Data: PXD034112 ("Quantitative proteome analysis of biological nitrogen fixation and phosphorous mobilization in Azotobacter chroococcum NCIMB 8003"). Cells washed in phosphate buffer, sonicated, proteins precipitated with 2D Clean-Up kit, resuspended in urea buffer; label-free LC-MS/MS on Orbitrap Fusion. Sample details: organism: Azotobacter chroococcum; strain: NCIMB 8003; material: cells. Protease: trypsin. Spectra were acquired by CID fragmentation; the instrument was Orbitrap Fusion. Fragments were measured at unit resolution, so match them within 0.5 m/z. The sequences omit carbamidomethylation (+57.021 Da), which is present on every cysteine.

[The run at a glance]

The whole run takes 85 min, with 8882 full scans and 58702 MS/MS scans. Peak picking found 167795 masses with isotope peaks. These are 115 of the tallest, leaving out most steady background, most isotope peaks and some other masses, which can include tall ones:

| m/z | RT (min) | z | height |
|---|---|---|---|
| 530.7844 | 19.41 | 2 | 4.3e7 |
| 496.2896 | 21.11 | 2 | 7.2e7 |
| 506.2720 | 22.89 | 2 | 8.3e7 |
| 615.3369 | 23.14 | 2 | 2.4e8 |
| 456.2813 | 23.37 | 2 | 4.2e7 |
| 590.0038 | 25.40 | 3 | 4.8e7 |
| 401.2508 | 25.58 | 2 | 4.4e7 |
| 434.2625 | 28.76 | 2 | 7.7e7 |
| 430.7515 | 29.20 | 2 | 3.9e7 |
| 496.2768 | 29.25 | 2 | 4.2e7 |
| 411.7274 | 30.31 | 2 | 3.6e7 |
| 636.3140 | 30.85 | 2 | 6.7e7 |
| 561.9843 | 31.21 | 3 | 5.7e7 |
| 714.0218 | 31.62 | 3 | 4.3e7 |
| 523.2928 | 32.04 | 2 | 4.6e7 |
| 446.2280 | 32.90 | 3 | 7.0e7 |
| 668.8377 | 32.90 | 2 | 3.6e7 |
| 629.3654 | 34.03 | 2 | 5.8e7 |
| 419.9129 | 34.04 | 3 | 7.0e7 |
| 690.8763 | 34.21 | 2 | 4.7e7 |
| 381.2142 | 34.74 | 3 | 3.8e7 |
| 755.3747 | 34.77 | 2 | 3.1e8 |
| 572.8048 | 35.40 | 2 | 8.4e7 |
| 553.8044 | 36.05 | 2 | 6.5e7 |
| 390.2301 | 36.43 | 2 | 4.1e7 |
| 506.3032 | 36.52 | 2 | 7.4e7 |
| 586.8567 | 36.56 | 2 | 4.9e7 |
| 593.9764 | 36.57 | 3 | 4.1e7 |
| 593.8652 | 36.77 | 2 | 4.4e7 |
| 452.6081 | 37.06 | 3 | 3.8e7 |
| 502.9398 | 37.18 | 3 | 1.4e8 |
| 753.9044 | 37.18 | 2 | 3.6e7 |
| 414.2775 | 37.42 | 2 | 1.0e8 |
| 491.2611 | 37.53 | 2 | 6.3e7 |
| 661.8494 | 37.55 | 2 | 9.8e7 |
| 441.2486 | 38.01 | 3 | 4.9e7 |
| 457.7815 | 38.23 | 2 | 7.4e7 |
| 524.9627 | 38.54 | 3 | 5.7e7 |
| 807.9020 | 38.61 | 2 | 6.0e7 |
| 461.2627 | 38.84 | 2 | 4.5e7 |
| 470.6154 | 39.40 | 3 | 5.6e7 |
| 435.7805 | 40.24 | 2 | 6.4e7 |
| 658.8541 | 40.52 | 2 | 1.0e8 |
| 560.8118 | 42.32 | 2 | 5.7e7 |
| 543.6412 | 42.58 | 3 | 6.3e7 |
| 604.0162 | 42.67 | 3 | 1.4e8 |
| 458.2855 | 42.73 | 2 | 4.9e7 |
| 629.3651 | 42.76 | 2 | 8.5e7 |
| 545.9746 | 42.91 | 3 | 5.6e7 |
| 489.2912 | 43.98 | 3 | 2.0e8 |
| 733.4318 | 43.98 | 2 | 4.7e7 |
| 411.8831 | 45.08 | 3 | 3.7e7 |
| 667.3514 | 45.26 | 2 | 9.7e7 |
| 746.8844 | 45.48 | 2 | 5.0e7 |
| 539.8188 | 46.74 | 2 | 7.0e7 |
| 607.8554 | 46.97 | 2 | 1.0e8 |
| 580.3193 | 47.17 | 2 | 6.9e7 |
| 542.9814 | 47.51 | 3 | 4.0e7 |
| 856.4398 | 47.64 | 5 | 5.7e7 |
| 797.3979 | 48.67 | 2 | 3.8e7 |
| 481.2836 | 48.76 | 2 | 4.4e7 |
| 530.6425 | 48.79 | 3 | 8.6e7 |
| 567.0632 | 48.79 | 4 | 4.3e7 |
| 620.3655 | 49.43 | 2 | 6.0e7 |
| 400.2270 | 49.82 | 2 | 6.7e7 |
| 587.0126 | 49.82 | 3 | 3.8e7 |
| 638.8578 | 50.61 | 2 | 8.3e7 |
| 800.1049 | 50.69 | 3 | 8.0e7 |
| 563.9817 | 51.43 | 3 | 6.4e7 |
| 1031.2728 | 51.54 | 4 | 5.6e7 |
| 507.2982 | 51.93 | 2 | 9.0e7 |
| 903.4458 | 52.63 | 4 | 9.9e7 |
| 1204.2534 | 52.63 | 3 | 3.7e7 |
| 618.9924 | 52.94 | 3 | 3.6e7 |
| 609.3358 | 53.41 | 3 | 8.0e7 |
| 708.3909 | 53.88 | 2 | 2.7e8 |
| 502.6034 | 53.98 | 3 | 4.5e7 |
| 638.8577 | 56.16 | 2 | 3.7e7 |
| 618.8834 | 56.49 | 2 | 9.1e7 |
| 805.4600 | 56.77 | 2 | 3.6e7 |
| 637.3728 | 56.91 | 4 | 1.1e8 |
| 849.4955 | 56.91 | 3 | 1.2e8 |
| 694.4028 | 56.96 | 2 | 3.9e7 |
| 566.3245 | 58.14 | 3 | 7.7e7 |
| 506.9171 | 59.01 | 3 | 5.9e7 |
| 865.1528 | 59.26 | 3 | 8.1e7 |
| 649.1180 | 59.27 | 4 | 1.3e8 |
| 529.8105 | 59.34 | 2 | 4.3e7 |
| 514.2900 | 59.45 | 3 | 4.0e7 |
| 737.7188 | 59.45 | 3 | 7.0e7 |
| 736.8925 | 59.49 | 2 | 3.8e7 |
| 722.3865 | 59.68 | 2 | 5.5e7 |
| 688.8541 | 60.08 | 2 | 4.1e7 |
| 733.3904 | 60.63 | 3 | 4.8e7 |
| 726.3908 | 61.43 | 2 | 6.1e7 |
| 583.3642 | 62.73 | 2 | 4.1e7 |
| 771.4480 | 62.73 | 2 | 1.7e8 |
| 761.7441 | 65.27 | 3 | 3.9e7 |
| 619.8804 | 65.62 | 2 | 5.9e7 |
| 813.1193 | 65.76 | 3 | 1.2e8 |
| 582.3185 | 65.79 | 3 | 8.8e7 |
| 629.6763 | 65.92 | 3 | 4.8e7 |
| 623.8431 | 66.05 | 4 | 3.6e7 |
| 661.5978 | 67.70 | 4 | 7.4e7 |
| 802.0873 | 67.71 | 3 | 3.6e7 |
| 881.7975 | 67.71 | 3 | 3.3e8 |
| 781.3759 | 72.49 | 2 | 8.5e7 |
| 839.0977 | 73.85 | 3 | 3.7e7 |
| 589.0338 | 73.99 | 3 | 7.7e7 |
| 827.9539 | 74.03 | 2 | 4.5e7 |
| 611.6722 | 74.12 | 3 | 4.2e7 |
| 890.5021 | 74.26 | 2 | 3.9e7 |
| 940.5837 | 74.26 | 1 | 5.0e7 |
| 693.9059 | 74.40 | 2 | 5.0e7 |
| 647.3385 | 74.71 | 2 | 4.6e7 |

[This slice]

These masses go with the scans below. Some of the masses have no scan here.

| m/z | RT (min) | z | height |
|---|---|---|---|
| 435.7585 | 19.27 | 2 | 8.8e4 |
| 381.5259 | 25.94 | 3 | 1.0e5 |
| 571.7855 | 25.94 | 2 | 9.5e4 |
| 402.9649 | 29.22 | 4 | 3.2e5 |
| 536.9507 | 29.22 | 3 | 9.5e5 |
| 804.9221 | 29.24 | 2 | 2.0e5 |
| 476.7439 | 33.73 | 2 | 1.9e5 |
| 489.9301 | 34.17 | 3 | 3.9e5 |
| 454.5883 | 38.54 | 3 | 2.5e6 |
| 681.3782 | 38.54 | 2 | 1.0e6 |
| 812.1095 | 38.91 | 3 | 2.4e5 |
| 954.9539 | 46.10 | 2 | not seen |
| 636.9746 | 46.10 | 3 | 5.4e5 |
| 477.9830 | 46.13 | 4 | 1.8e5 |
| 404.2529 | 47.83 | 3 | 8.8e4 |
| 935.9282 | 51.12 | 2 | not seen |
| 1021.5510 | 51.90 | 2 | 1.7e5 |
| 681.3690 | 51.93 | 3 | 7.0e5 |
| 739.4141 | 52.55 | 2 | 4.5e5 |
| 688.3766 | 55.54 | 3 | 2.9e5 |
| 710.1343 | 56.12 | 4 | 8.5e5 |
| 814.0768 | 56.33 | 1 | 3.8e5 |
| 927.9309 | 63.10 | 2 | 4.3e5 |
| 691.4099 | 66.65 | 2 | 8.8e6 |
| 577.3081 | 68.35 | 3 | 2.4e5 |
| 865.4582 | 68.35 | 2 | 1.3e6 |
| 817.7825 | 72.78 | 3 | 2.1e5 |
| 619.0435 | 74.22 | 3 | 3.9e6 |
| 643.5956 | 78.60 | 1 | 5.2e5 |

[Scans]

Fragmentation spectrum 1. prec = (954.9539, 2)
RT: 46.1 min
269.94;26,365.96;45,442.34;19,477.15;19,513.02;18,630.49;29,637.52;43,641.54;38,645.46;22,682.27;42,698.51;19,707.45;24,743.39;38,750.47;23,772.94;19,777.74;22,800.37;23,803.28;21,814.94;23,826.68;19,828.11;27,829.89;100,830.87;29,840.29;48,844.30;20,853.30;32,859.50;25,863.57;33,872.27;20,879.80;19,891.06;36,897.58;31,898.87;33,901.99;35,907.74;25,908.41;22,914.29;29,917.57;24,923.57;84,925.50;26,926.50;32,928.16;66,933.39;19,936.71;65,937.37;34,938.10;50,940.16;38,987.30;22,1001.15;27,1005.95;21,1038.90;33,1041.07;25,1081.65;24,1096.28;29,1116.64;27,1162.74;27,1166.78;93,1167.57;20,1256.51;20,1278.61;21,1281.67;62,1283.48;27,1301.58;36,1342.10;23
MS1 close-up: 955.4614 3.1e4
Top candidate: LHDFDDGADLQHQLER (firm, 98%)
Peak identities: 641.54 (y11^2) | 682.27 (y5) | 743.39 (b6) | 800.37 (b7) | 829.89 (y14^2) | 898.87 (y15^2) | 923.57 (y7) | 1081.65 (b10-H2O) | 1166.78 (y10) | 1281.67 (y11)

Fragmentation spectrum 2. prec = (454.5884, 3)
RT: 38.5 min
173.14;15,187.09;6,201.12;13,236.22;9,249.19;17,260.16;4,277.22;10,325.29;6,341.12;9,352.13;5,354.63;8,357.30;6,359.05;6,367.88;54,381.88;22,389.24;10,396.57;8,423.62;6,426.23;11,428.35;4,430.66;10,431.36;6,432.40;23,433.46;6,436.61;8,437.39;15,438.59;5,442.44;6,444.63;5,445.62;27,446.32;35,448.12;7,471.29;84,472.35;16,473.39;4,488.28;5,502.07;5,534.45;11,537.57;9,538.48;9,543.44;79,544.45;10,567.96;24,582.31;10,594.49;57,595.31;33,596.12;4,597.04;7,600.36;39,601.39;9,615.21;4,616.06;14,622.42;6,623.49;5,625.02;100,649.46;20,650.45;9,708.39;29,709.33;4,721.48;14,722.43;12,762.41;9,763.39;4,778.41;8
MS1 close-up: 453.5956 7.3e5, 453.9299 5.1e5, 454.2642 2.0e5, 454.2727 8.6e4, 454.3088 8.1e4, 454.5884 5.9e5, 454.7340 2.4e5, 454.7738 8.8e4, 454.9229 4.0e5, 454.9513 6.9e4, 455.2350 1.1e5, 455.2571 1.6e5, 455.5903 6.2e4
Top candidate: LYKDEIEPNLK (firm, 99%)
Peak identities: 236.22 (y4^2) | 249.19 (a2) | 260.16 (y2) | 277.22 (b2) | 325.29 (b5^2) | 381.88 (b6^2) | 437.39 (b7-H2O^2) | 446.32 (b7^2) | 471.29 (y4) | 472.35 (y4 iso1) | 543.44 (y9^2) | 600.36 (y5) | 601.39 (y5 iso1) | 625.02 (y10^2) | 649.46 (b5) | 650.45 (b5 iso1) | 762.41 (b6) | 763.39 (b6 iso1)

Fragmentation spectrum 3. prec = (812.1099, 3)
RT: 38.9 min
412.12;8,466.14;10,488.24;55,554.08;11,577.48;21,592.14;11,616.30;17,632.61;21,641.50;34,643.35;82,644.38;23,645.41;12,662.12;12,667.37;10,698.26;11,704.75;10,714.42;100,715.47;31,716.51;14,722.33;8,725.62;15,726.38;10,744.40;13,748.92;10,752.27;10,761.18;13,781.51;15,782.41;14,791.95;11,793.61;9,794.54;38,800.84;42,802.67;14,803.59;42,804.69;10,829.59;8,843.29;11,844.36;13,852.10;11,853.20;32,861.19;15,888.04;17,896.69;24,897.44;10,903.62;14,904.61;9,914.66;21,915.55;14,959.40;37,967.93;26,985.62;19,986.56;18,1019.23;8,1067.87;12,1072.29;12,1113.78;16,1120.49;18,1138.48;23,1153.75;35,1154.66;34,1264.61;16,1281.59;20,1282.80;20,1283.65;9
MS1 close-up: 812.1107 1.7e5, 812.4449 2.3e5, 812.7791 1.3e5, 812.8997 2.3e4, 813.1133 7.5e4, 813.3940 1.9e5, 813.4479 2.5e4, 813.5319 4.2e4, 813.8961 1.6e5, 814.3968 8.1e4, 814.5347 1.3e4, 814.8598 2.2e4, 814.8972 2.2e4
Top candidate: QGDTVQTVRQPAPAATVAPAAASAR (firm, 99%)
Peak identities: 577.48 (y13^2) | 641.50 (b12^2) | 643.35 (y7) | 644.38 (y7 iso1) | 714.42 (y8) | 715.47 (y8 iso1) | 725.62 (y16^2 or b14^2) | 761.18 (b15^2) | 794.54 (y17-H2O^2) | 802.67 (b16-H2O^2) | 803.59 (y17^2) | 829.59 (b8) | 852.10 (b17-H2O^2) | 853.20 (y18^2) | 861.19 (b17^2) | 896.69 (b18^2) | 903.62 (y19^2) | 914.66 (y10) | 915.55 (y10 iso1) | 967.93 (y20^2) | 985.62 (y11 or b9) | 1067.87 (y22^2) | 1113.78 (b10) | 1153.75 (y13 or y24^2)

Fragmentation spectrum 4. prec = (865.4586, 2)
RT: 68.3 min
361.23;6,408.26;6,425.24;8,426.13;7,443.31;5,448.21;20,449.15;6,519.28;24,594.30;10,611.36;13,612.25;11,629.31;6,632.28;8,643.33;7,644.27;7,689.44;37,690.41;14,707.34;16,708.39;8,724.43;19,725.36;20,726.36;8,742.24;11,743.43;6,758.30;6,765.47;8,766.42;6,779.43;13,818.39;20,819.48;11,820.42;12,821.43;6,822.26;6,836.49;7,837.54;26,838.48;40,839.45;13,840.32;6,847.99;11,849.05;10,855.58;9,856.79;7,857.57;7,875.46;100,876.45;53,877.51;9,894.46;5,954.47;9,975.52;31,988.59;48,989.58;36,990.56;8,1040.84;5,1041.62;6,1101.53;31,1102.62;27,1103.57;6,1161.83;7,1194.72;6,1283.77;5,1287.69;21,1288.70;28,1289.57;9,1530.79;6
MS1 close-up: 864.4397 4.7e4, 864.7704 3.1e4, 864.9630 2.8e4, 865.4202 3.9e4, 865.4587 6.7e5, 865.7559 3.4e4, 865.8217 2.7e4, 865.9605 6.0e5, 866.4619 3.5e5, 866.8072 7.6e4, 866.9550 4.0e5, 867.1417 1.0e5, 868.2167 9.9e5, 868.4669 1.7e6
Top candidate: TVGNAWLIGEGLASGER (firm, 99%)
Peak identities: 361.23 (y3) | 425.24 (b5-H2O) | 443.31 (b5) | 448.21 (y4) | 449.15 (y4 iso1) | 519.28 (y5) | 611.36 (b6-H2O) | 629.31 (b6) | 632.28 (y6) | 689.44 (y7) | 690.41 (y7 iso1) | 724.43 (b7-H2O) | 725.36 (b7-NH3) | 726.36 (b7-NH3 iso1) | 765.47 (y15^2) | 818.39 (y8) | 819.48 (y8 iso1) | 837.54 (b8-H2O) | 838.48 (b8-NH3) | 839.45 (b8-NH3 iso1) | 855.58 (b8) | 875.46 (y9) | 876.45 (y9 iso1) | 894.46 (b9-H2O) | 988.59 (y10) | 989.58 (y10 iso1) | 1041.62 (b10) | 1101.53 (y11) | 1102.62 (y11 iso1) | 1194.72 (b12-NH3) | 1287.69 (y12)

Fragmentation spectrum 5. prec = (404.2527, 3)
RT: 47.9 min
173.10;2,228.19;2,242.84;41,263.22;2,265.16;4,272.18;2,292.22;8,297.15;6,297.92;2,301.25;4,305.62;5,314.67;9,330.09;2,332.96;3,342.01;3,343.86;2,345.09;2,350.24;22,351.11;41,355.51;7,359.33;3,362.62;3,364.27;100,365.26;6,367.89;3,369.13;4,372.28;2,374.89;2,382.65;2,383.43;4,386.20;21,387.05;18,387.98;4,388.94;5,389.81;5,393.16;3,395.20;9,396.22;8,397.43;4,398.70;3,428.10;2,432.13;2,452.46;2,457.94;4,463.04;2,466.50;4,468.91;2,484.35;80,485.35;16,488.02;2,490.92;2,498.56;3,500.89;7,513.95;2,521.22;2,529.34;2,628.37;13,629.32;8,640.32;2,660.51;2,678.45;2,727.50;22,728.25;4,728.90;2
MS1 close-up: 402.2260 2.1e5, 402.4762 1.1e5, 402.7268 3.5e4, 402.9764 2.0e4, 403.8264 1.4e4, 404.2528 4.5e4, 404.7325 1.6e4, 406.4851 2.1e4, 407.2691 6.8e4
Top candidate: not identified

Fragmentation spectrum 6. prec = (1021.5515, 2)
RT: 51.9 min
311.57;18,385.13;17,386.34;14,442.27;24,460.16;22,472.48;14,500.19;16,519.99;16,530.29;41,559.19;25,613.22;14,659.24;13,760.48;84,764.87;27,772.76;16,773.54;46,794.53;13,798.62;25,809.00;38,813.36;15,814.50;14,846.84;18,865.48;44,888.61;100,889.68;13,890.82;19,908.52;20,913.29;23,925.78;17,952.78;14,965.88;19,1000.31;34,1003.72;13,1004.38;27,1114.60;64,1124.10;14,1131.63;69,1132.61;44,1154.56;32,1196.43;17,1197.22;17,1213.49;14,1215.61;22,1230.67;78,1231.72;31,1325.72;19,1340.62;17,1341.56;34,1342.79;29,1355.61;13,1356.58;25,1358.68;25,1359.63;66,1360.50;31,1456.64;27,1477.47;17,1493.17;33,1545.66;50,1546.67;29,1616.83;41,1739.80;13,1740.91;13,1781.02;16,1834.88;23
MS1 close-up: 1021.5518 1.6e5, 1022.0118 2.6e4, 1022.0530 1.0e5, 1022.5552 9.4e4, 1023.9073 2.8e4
Top candidate: IAEIAWQVNEKTENIGAR (tentative, 50%); or LAEIAWQVNEKTENIGAR (tentative, 50%)
The I/L forms fit the peaks equally well.
Peak identities (top candidate): 530.29 (y5) | 659.24 (y6) | 760.48 (y7) | 794.53 (b7-H2O) | 888.61 (y8) | 889.68 (y8 iso1) | 1131.63 (y10) | 1132.61 (y10 iso1) | 1154.56 (b10) | 1230.67 (y11) | 1231.72 (y11 iso1) | 1358.68 (y12) | 1739.80 (b15) | 1740.91 (b15 iso1)

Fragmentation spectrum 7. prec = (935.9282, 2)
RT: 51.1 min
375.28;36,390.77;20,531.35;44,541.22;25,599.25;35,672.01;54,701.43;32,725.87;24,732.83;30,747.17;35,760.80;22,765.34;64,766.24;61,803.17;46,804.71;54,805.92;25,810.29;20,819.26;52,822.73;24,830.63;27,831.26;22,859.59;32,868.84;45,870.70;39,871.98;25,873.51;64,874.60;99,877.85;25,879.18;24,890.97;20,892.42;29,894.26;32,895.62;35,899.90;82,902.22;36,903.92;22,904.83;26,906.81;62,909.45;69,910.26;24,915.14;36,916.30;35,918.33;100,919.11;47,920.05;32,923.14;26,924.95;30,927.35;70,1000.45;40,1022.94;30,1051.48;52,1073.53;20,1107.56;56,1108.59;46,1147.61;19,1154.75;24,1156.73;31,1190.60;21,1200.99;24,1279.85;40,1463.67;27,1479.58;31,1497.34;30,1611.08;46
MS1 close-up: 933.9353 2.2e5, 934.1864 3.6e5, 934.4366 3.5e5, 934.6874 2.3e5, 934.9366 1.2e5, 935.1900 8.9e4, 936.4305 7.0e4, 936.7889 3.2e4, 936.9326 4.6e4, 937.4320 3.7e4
Top candidate: SFADGDGNGIGDM[+15.9949]SGVISR (good, 90%)
Peak identities: 375.28 (y3) | 531.35 (y5) | 725.87 (y15^2) | 747.17 (b8-NH3) | 765.34 (y7) | 819.26 (y17^2) | 892.42 (y18^2) | 927.35 (p-H2O^2) | 1107.56 (y11) | 1108.59 (y11 iso1)

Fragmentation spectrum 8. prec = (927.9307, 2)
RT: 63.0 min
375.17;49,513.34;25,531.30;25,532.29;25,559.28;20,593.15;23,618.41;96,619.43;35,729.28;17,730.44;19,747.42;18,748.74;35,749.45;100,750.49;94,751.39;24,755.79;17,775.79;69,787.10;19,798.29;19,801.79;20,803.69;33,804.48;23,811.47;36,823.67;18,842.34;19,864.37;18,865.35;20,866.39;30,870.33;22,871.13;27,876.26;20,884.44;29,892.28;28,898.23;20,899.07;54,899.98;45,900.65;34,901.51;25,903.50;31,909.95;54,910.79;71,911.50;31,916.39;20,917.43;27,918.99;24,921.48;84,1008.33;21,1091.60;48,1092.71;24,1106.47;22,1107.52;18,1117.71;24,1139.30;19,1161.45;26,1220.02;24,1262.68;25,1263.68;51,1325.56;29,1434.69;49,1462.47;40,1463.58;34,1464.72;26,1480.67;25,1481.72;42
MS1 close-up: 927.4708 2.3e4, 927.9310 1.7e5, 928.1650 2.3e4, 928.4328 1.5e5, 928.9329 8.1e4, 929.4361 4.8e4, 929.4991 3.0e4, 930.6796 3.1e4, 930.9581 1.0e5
Against scan 7, this peptide measures about 15.99 Da lighter. Shared peaks include that scan's y3 and y5. Moved by the same mass, divided by the ion's charge: scan 7's y7 to 749.45, y11 to 1091.60, y18^2 to 884.44.
Top candidate: SFADGDGNGIGDMSGVISR (firm, 99%)
Peak identities: 375.17 (y3) | 513.34 (y5-H2O) | 531.30 (y5) | 593.15 (b6) | 618.41 (y6) | 619.43 (y6 iso1) | 747.42 (b8-NH3) | 749.45 (y7) | 864.37 (y8) | 884.44 (y18^2) | 916.39 (b10-H2O) | 917.43 (b10-NH3) | 918.99 (p-H2O^2) | 921.48 (y9) | 1091.60 (y11) | 1092.71 (y11 iso1) | 1106.47 (b12) | 1107.52 (b12 iso1) | 1262.68 (y13) | 1434.69 (y15) | 1480.67 (b16)

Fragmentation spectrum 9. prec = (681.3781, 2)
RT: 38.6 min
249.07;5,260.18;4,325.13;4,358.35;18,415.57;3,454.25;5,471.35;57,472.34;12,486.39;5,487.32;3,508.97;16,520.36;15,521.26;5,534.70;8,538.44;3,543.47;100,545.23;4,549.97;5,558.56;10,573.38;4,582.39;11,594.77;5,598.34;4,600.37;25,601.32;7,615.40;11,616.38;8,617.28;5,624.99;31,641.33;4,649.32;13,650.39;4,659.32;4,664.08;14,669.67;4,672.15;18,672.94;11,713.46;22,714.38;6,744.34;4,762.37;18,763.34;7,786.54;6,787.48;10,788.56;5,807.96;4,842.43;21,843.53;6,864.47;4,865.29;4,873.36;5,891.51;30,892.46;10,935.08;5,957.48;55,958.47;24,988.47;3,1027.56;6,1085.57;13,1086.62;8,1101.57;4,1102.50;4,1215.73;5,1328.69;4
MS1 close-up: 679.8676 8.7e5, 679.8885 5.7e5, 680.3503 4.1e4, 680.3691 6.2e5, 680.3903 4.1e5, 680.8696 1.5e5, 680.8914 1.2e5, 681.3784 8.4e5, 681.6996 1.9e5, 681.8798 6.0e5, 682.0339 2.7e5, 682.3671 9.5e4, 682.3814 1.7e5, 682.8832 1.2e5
The same neutral mass as scan 2, at another charge and at about the same time. The peaks in common include scan 2's b5, b6, y2, y4, y5, y9^2 and y10^2.
Top candidate: LYKDEIEPNLK (firm, 99%)
Peak identities: 260.18 (y2) | 454.25 (y4-NH3) | 471.35 (y4) | 472.34 (y4 iso1) | 520.36 (b4) | 521.26 (b4 iso1) | 543.47 (y9^2) | 582.39 (y5-H2O) | 600.37 (y5) | 601.32 (y5 iso1) | 624.99 (y10^2) | 649.32 (b5) | 650.39 (b5 iso1) | 672.15 (p-H2O^2) | 713.46 (y6) | 714.38 (y6 iso1) | 744.34 (b6-H2O) | 762.37 (b6) | 763.34 (b6 iso1) | 842.43 (y7) | 843.53 (y7 iso1) | 873.36 (b7-H2O) | 891.51 (b7) | 892.46 (b7 iso1) | 957.48 (y8) | 958.47 (y8 iso1) | 988.47 (b8) | 1085.57 (y9) | 1086.62 (y9 iso1) | 1102.50 (b9) | 1215.73 (b10)

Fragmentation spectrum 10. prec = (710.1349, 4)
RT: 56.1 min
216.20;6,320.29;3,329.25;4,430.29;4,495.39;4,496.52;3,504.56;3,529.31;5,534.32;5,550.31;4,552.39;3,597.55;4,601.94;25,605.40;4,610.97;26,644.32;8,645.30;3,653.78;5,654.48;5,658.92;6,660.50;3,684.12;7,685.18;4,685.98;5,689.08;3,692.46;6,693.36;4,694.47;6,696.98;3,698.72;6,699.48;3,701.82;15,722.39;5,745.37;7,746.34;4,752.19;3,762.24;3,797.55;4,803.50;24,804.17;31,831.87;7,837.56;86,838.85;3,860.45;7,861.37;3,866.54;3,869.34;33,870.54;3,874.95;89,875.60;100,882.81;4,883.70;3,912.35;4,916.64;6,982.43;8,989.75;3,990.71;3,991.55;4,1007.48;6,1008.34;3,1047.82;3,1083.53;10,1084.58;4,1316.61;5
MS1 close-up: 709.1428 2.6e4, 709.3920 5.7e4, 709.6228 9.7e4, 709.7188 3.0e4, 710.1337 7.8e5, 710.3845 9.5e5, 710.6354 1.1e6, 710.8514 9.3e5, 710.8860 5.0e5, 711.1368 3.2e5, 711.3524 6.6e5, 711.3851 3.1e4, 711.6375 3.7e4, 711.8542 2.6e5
Top candidate: SQITPISIPQRKGDPIVFDTDEQPR (good, 90%)
Peak identities: 216.20 (b2) | 329.25 (b3) | 430.29 (b4) | 529.31 (y4) | 644.32 (y5) | 645.30 (y5 iso1) | 745.37 (y6) | 746.34 (y6 iso1) | 803.50 (y21^3) | 837.56 (y22^3) | 860.45 (y7) | 861.37 (y7 iso1) | 866.54 (b16^2) | 874.95 (y23^3) | 989.75 (b18^2) | 1007.48 (y8) | 1008.34 (y8 iso1) | 1316.61 (y11)

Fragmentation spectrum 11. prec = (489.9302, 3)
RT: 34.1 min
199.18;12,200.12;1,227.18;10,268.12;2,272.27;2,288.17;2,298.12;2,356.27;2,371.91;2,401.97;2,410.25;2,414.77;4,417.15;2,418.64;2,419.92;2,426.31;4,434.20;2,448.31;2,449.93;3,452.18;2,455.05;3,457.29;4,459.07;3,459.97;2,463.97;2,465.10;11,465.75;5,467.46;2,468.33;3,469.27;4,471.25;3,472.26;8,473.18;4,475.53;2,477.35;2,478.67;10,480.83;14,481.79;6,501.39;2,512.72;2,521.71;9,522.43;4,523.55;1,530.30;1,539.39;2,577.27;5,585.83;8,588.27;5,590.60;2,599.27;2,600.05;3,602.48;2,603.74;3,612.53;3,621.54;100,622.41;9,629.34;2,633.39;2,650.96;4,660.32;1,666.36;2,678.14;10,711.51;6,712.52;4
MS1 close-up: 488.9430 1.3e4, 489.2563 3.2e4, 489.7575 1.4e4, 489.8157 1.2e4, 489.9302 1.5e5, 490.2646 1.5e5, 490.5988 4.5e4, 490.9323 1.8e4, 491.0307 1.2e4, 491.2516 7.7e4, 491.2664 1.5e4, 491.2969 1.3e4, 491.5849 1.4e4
Top candidate: LLAQLGETEHSNR (firm, 99%)
Peak identities: 199.18 (a2) | 227.18 (b2) | 426.31 (b4) | 465.10 (y8^2) | 478.67 (b9^2) | 521.71 (y9^2) | 539.39 (b5) | 585.83 (y10^2) | 621.54 (y11^2) | 678.14 (y12^2)

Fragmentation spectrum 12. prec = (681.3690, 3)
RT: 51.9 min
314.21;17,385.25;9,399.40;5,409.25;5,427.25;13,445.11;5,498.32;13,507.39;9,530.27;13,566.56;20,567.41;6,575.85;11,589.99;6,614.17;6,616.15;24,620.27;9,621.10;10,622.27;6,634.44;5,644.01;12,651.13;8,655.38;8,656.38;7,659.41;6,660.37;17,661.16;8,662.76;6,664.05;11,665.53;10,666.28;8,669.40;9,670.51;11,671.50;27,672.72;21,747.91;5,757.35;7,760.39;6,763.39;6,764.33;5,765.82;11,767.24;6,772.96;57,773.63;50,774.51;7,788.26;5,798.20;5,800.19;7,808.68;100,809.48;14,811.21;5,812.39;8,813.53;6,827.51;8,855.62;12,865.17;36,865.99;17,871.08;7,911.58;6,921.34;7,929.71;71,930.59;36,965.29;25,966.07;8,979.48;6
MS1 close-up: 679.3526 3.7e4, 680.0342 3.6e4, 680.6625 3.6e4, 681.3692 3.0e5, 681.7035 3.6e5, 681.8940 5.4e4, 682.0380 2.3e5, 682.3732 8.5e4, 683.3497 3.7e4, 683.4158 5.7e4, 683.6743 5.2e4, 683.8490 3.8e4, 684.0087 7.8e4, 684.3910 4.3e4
Top candidate: IAEIAWQVNEKTENIGAR (tentative, 50%); or LAEIAWQVNEKTENIGAR (tentative, 50%)
The I/L forms fit the peaks equally well.
Peak identities (top candidate): 314.21 (b3) | 409.25 (b4-H2O) | 427.25 (b4) | 498.32 (b5) | 530.27 (y5) | 566.56 (y10^2) | 616.15 (y11^2) | 620.27 (y16^3) | 644.01 (y17^3) | 659.41 (y6) | 666.28 (b6-H2O) | 760.39 (y7) | 772.96 (y13^2) | 808.68 (y14^2) | 812.39 (b7) | 865.17 (y15^2) | 911.58 (b8) | 929.71 (y16^2) | 965.29 (y17^2)

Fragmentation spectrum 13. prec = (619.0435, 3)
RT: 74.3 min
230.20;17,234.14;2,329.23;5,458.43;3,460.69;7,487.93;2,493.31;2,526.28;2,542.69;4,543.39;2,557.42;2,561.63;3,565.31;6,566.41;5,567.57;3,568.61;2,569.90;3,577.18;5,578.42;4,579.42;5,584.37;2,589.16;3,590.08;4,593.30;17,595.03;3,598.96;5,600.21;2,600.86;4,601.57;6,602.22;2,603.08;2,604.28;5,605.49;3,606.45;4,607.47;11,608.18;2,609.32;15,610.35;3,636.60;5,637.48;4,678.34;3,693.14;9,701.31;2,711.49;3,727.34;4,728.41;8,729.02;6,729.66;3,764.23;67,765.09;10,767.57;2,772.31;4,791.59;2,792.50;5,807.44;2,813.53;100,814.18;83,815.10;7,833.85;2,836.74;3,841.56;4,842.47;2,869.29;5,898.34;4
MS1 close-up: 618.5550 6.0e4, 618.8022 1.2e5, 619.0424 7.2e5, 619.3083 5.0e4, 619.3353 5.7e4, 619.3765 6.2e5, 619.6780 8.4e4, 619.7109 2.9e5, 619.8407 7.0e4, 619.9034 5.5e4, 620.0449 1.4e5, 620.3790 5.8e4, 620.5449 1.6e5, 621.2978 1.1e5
Top candidate: TQVAALAILGAEKILESK (firm, 98%)
Peak identities: 230.20 (b2) | 234.14 (y2) | 329.23 (b3) | 584.37 (b6) | 693.14 (y13^2) | 728.41 (y14^2) | 764.23 (y15^2) | 813.53 (y16^2)

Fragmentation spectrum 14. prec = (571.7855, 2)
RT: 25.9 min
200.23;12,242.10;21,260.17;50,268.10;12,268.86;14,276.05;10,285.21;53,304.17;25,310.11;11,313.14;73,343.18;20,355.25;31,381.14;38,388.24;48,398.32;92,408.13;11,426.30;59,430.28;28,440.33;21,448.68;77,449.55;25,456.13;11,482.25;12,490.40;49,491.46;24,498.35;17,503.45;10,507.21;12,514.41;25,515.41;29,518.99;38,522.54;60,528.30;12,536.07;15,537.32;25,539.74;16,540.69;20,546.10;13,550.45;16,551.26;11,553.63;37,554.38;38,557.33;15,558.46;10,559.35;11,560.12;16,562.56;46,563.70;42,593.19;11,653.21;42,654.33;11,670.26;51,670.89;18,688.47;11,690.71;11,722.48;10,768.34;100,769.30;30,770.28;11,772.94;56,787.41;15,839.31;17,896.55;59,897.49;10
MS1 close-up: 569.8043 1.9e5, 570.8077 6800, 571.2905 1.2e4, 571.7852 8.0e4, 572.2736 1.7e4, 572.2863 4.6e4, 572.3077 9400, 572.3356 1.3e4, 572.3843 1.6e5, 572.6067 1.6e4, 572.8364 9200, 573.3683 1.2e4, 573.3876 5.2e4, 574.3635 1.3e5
Top candidate: VFKDYGEER (firm, 99%)
Peak identities: 304.17 (y2) | 490.40 (y4 or b4) | 522.54 (y8^2) | 562.56 (p-H2O^2) | 653.21 (y5) | 654.33 (y5 iso1) | 768.34 (y6) | 769.30 (y6 iso1) | 839.31 (b7) | 896.55 (y7) | 897.49 (y7 iso1)

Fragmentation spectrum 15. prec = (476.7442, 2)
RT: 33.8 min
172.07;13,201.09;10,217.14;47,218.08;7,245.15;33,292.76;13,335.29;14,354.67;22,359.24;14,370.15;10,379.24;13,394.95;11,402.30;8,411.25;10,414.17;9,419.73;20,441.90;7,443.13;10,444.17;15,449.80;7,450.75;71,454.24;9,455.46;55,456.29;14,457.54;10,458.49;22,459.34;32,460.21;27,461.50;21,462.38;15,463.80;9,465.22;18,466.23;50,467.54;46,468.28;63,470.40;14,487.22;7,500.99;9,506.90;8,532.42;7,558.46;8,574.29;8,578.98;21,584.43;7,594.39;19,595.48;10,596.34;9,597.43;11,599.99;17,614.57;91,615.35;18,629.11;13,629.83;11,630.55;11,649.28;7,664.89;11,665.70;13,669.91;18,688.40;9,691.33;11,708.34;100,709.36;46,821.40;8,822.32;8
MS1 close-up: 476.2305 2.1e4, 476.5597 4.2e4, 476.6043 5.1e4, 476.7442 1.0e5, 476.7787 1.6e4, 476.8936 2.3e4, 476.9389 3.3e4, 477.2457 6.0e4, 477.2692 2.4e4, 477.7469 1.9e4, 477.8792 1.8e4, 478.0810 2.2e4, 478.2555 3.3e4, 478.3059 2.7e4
Top candidate: MLNQSGFR (good, 85%)
Peak identities: 217.14 (a2) | 245.15 (b2) | 354.67 (y6^2) | 359.24 (b3) | 379.24 (y3) | 402.30 (y7-H2O^2) | 411.25 (y7^2) | 466.23 (y4) | 467.54 (p-H2O^2) | 487.22 (b4) | 574.29 (b5) | 594.39 (y5) | 595.48 (y5 iso1) | 691.33 (y6-NH3) | 708.34 (y6) | 709.36 (y6 iso1) | 821.40 (y7)

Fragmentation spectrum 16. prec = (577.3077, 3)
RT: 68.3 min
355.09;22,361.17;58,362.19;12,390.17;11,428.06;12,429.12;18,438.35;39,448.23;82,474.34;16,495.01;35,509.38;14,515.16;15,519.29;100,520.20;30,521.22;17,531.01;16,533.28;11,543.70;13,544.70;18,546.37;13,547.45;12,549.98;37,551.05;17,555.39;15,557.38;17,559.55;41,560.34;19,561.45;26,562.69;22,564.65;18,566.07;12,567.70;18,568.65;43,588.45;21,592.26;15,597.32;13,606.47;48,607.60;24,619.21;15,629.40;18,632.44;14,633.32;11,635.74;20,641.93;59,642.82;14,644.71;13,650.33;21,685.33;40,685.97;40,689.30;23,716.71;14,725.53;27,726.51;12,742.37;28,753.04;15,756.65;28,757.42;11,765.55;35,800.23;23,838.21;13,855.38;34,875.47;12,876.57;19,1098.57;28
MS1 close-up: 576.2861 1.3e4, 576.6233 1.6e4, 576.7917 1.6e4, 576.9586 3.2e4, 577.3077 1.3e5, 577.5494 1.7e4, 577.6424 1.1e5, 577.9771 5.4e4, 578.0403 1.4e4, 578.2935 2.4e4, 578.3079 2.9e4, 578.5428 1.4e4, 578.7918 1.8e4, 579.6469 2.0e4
Same neutral mass as scan 4, in a different charge state and at about the same time. The peaks in common include scan 4's b8, y3, y4, y5, y6, y7, y9 and y15^2.
Top candidate: TVGNAWLIGEGLASGER (firm, 99%)
Peak identities: 361.17 (y3) | 362.19 (y3 iso1) | 438.35 (y9^2) | 448.23 (y4) | 495.01 (y10^2) | 519.29 (y5) | 520.20 (y5 iso1) | 549.98 (b11^2) | 597.32 (b12-H2O^2) | 606.47 (b12^2) | 632.44 (y6) | 641.93 (b13^2) | 685.33 (b14^2) | 689.30 (y7) | 742.37 (b7) | 765.55 (y15^2) | 855.38 (b8) | 875.47 (y9) | 1098.57 (b11)

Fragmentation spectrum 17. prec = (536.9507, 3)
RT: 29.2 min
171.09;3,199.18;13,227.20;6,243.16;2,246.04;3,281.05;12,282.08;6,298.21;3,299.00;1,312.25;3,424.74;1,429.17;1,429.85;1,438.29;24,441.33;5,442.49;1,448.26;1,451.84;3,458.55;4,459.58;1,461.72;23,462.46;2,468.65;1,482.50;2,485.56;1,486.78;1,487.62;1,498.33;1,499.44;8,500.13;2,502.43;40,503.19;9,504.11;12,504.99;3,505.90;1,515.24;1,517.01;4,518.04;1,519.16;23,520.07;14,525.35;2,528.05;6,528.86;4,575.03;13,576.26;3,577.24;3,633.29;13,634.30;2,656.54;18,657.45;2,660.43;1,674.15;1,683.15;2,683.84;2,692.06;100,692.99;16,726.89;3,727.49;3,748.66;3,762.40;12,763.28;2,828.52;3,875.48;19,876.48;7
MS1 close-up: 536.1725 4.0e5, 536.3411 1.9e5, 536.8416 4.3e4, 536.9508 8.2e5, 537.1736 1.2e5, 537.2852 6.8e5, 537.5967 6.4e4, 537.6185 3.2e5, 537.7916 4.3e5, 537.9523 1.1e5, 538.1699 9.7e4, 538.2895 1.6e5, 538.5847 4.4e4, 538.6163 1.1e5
Top candidate: LIAYGKDRDEAMAR (firm, 98%)
Peak identities: 199.18 (a2) | 227.20 (b2) | 246.04 (y2) | 298.21 (b3) | 438.29 (y11^3) | 461.72 (y12^3) | 517.01 (b9^2) | 575.03 (y10^2) | 656.54 (y11^2) | 692.06 (y12^2) | 748.66 (y13^2)

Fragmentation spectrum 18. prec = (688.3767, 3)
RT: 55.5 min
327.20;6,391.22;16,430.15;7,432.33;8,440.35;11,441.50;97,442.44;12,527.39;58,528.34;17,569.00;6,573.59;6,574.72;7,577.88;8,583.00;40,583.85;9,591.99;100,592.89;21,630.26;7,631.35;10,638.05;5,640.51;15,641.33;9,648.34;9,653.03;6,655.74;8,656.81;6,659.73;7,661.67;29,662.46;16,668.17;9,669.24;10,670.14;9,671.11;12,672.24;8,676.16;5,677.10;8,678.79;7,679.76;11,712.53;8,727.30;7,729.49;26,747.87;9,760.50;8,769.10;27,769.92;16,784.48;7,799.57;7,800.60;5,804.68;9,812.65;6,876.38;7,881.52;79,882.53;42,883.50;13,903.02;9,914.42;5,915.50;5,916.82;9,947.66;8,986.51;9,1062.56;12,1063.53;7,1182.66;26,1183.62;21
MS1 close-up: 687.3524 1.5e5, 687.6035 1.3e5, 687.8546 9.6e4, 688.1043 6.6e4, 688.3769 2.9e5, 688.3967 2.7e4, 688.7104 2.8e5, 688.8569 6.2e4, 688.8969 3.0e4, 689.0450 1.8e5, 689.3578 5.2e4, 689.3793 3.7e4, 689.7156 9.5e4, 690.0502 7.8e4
Top candidate: GIRIPGGEADSEPGSLPVVGR (good, 90%)
Peak identities: 327.20 (b3) | 440.35 (b4) | 441.50 (y9^2) | 527.39 (y5) | 528.34 (y5 iso1) | 583.00 (b12-H2O^2) | 591.99 (b12^2) | 631.35 (b13-H2O^2) | 640.51 (y6) | 712.53 (b15^2) | 769.10 (b16^2) | 784.48 (y8) | 812.65 (y17^2) | 881.52 (y9) | 882.53 (y9 iso1) | 916.82 (b19^2) | 1182.66 (b12) | 1183.62 (b12 iso1)

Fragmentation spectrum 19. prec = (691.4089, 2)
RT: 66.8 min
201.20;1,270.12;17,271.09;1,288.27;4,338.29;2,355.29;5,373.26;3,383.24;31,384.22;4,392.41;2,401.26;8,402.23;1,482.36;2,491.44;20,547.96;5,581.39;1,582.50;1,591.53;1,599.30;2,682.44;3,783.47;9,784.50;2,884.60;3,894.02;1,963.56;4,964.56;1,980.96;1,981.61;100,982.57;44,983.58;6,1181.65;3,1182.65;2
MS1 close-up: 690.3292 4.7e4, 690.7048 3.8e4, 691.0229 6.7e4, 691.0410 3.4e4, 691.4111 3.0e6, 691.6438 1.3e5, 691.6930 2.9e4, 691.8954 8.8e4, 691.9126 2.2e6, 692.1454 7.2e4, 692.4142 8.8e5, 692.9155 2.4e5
Top candidate: SISIPTPPLDTLK (good, 90%)
Peak identities: 201.20 (b2) | 270.12 (b3-H2O) | 288.27 (b3) | 373.26 (a4) | 383.24 (b4-H2O) | 384.22 (b4-H2O iso1) | 401.26 (b4) | 402.23 (b4 iso1) | 491.44 (y9^2) | 547.96 (y10^2) | 581.39 (b6-H2O) | 682.44 (p-H2O^2) | 783.47 (y7) | 784.50 (y7 iso1) | 884.60 (y8) | 963.56 (y9-H2O) | 981.61 (y9) | 982.57 (y9 iso1) | 1181.65 (y11) | 1182.65 (y11 iso1)

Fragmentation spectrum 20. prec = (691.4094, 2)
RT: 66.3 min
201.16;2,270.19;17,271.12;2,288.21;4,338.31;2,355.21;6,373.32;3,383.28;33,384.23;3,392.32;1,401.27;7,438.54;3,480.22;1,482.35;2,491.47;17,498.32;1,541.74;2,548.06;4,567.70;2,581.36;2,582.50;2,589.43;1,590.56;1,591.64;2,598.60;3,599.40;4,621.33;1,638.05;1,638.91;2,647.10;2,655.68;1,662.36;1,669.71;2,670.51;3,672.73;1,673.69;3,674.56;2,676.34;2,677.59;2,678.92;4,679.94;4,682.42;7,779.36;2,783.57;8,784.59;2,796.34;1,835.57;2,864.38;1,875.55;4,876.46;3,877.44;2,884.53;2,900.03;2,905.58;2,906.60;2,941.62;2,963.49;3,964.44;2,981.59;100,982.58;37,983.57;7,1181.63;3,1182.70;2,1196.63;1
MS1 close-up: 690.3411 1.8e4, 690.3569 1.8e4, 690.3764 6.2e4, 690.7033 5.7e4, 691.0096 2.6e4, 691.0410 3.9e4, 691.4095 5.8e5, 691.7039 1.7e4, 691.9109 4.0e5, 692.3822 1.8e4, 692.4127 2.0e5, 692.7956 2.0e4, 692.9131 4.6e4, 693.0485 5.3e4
The same precursor as scan 19. Recurring here: scan 19's b2, b3, b4, y7, y9, y9^2, y10^2 and y11.
Top candidate: SISIPTPPLDTLK (firm, 99%)
Peak identities: 201.16 (b2) | 270.19 (b3-H2O) | 288.21 (b3) | 373.32 (a4) | 383.28 (b4-H2O) | 401.27 (b4) | 482.35 (y9-H2O^2) | 491.47 (y9^2) | 548.06 (y10^2) | 581.36 (b6-H2O) | 589.43 (y5) | 599.40 (b6) | 682.42 (p-H2O^2) | 783.57 (y7) | 784.59 (y7 iso1) | 963.49 (y9-H2O) | 964.44 (y9-H2O iso1) | 981.59 (y9) | 982.58 (y9 iso1) | 1181.63 (y11) | 1182.70 (y11 iso1)

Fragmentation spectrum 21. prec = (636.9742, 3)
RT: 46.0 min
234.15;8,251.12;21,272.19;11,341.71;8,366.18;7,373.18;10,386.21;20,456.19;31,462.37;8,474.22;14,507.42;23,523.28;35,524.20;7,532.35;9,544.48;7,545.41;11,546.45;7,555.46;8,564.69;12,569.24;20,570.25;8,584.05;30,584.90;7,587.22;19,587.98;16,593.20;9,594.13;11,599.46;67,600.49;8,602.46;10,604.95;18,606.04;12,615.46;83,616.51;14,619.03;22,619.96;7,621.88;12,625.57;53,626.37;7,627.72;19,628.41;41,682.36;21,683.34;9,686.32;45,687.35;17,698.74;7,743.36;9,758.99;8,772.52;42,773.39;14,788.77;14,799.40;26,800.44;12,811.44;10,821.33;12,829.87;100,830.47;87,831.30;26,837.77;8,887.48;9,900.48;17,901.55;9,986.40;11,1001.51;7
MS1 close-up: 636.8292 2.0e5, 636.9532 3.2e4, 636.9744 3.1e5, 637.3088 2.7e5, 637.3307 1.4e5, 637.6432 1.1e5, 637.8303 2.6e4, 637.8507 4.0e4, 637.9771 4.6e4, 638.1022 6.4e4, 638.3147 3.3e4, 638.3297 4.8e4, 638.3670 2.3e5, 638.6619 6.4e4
Same neutral mass as scan 1, in a different charge state and at about the same time. Recurring here: scan 1's b6, y5 and y14^2.
Top candidate: LHDFDDGADLQHQLER (firm, 99%)
Peak identities: 251.12 (b2) | 366.18 (b3) | 462.37 (y7^2) | 545.41 (y4) | 555.46 (y9^2) | 584.05 (y10^2) | 599.46 (y15^3) | 628.41 (b5) | 682.36 (y5) | 683.34 (y5 iso1) | 698.74 (y12^2) | 743.36 (b6) | 772.52 (y13^2) | 829.87 (y14^2) | 986.40 (b9)

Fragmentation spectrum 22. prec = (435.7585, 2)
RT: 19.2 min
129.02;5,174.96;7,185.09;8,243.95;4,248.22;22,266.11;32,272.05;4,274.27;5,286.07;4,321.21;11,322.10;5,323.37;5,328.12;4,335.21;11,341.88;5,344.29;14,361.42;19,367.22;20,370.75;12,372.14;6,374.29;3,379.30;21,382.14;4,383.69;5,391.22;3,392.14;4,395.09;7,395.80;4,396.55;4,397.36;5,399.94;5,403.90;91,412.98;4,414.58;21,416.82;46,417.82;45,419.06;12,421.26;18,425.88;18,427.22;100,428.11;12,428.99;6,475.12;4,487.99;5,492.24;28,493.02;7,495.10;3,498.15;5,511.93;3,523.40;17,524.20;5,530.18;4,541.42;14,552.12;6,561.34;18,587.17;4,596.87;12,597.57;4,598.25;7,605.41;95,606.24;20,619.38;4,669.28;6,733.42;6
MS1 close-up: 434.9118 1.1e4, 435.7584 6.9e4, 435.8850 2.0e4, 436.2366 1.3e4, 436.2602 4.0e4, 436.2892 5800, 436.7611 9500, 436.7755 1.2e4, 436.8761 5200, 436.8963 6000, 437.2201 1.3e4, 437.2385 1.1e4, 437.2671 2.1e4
Top candidate: HKLGLM[+15.9949]R (fair, 65%); or HKIGLM[+15.9949]R (speculative, 10%)
The I/L forms fit the peaks equally well.
Peak identities (top candidate): 248.22 (b2-H2O) | 266.11 (b2) | 361.42 (b3-H2O) | 367.22 (y6^2) | 379.30 (b3) | 427.22 (p-H2O^2) | 492.24 (y4) | 605.41 (y5) | 606.24 (y5 iso1) | 733.42 (y6)

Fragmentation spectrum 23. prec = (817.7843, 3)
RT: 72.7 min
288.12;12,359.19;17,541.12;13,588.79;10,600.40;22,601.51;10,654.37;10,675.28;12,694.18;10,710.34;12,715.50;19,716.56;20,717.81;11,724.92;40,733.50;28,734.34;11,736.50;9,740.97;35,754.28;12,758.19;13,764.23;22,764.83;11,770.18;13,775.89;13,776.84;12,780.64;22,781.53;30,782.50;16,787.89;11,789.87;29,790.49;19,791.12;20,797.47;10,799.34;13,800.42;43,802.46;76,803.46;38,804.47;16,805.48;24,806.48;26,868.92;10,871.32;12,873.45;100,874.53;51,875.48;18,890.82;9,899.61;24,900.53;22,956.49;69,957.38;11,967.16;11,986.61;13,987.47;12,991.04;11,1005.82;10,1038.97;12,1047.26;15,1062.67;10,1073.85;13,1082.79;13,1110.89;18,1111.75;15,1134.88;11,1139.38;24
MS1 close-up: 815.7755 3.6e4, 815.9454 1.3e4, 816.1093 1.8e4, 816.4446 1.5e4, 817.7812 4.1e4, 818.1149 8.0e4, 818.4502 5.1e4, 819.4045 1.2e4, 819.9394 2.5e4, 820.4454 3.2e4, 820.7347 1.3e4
Top candidate: SGSPLVIGLGHGENFLASDQLALR (good, 90%); or SGSPLVIGLGHGENFLASDQIALR (speculative, 10%)
The I/L forms fit the peaks equally well.
Peak identities (top candidate): 288.12 (y2) | 359.19 (y3) | 541.12 (b6) | 600.40 (y5) | 601.51 (y5 iso1) | 654.37 (b7) | 715.50 (y6) | 733.50 (b15^2) | 740.97 (y21^3) | 789.87 (b16^2) | 802.46 (y7) | 803.46 (y7 iso1) | 806.48 (b9-H2O) | 868.92 (b18^2) | 871.32 (y16^2) | 873.45 (y8) | 874.53 (y8 iso1) | 899.61 (y17^2) | 956.49 (y18^2) | 986.61 (y9) | 1005.82 (y19^2) | 1047.26 (b21^2) | 1082.79 (b22^2) | 1110.89 (y21^2) | 1139.38 (b23^2)

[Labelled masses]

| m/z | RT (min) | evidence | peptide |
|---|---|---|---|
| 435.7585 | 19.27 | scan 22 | HKLGLM[+15.9949]R (uncertain) |
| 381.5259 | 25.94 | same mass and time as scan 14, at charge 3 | VFKDYGEER |
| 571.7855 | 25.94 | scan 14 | VFKDYGEER |
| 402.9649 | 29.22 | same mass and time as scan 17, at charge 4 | LIAYGKDRDEAMAR |
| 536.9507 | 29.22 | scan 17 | LIAYGKDRDEAMAR |
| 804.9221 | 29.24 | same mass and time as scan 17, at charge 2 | LIAYGKDRDEAMAR |
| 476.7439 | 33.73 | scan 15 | MLNQSGFR |
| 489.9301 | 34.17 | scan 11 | LLAQLGETEHSNR |
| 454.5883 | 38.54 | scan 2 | LYKDEIEPNLK |
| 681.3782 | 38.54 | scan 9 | LYKDEIEPNLK |
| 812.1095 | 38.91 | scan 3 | QGDTVQTVRQPAPAATVAPAAASAR |
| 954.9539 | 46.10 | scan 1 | LHDFDDGADLQHQLER |
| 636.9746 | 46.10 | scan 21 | LHDFDDGADLQHQLER |
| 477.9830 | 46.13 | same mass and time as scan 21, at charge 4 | LHDFDDGADLQHQLER |
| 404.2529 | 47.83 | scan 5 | unassigned |
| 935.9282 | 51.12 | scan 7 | SFADGDGNGIGDM[+15.9949]SGVISR |
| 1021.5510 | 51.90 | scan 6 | IAEIAWQVNEKTENIGAR (I or L uncertain) |
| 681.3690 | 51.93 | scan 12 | IAEIAWQVNEKTENIGAR (I or L uncertain) |
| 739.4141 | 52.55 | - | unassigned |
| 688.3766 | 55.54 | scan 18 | GIRIPGGEADSEPGSLPVVGR |
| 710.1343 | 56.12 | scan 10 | SQITPISIPQRKGDPIVFDTDEQPR |
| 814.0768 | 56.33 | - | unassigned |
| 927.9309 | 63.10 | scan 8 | SFADGDGNGIGDMSGVISR |
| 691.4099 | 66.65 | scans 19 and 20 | SISIPTPPLDTLK |
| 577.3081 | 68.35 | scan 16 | TVGNAWLIGEGLASGER |
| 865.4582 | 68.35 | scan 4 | TVGNAWLIGEGLASGER |
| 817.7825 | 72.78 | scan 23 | SGSPLVIGLGHGENFLASDQLALR |
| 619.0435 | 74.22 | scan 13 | TQVAALAILGAEKILESK |
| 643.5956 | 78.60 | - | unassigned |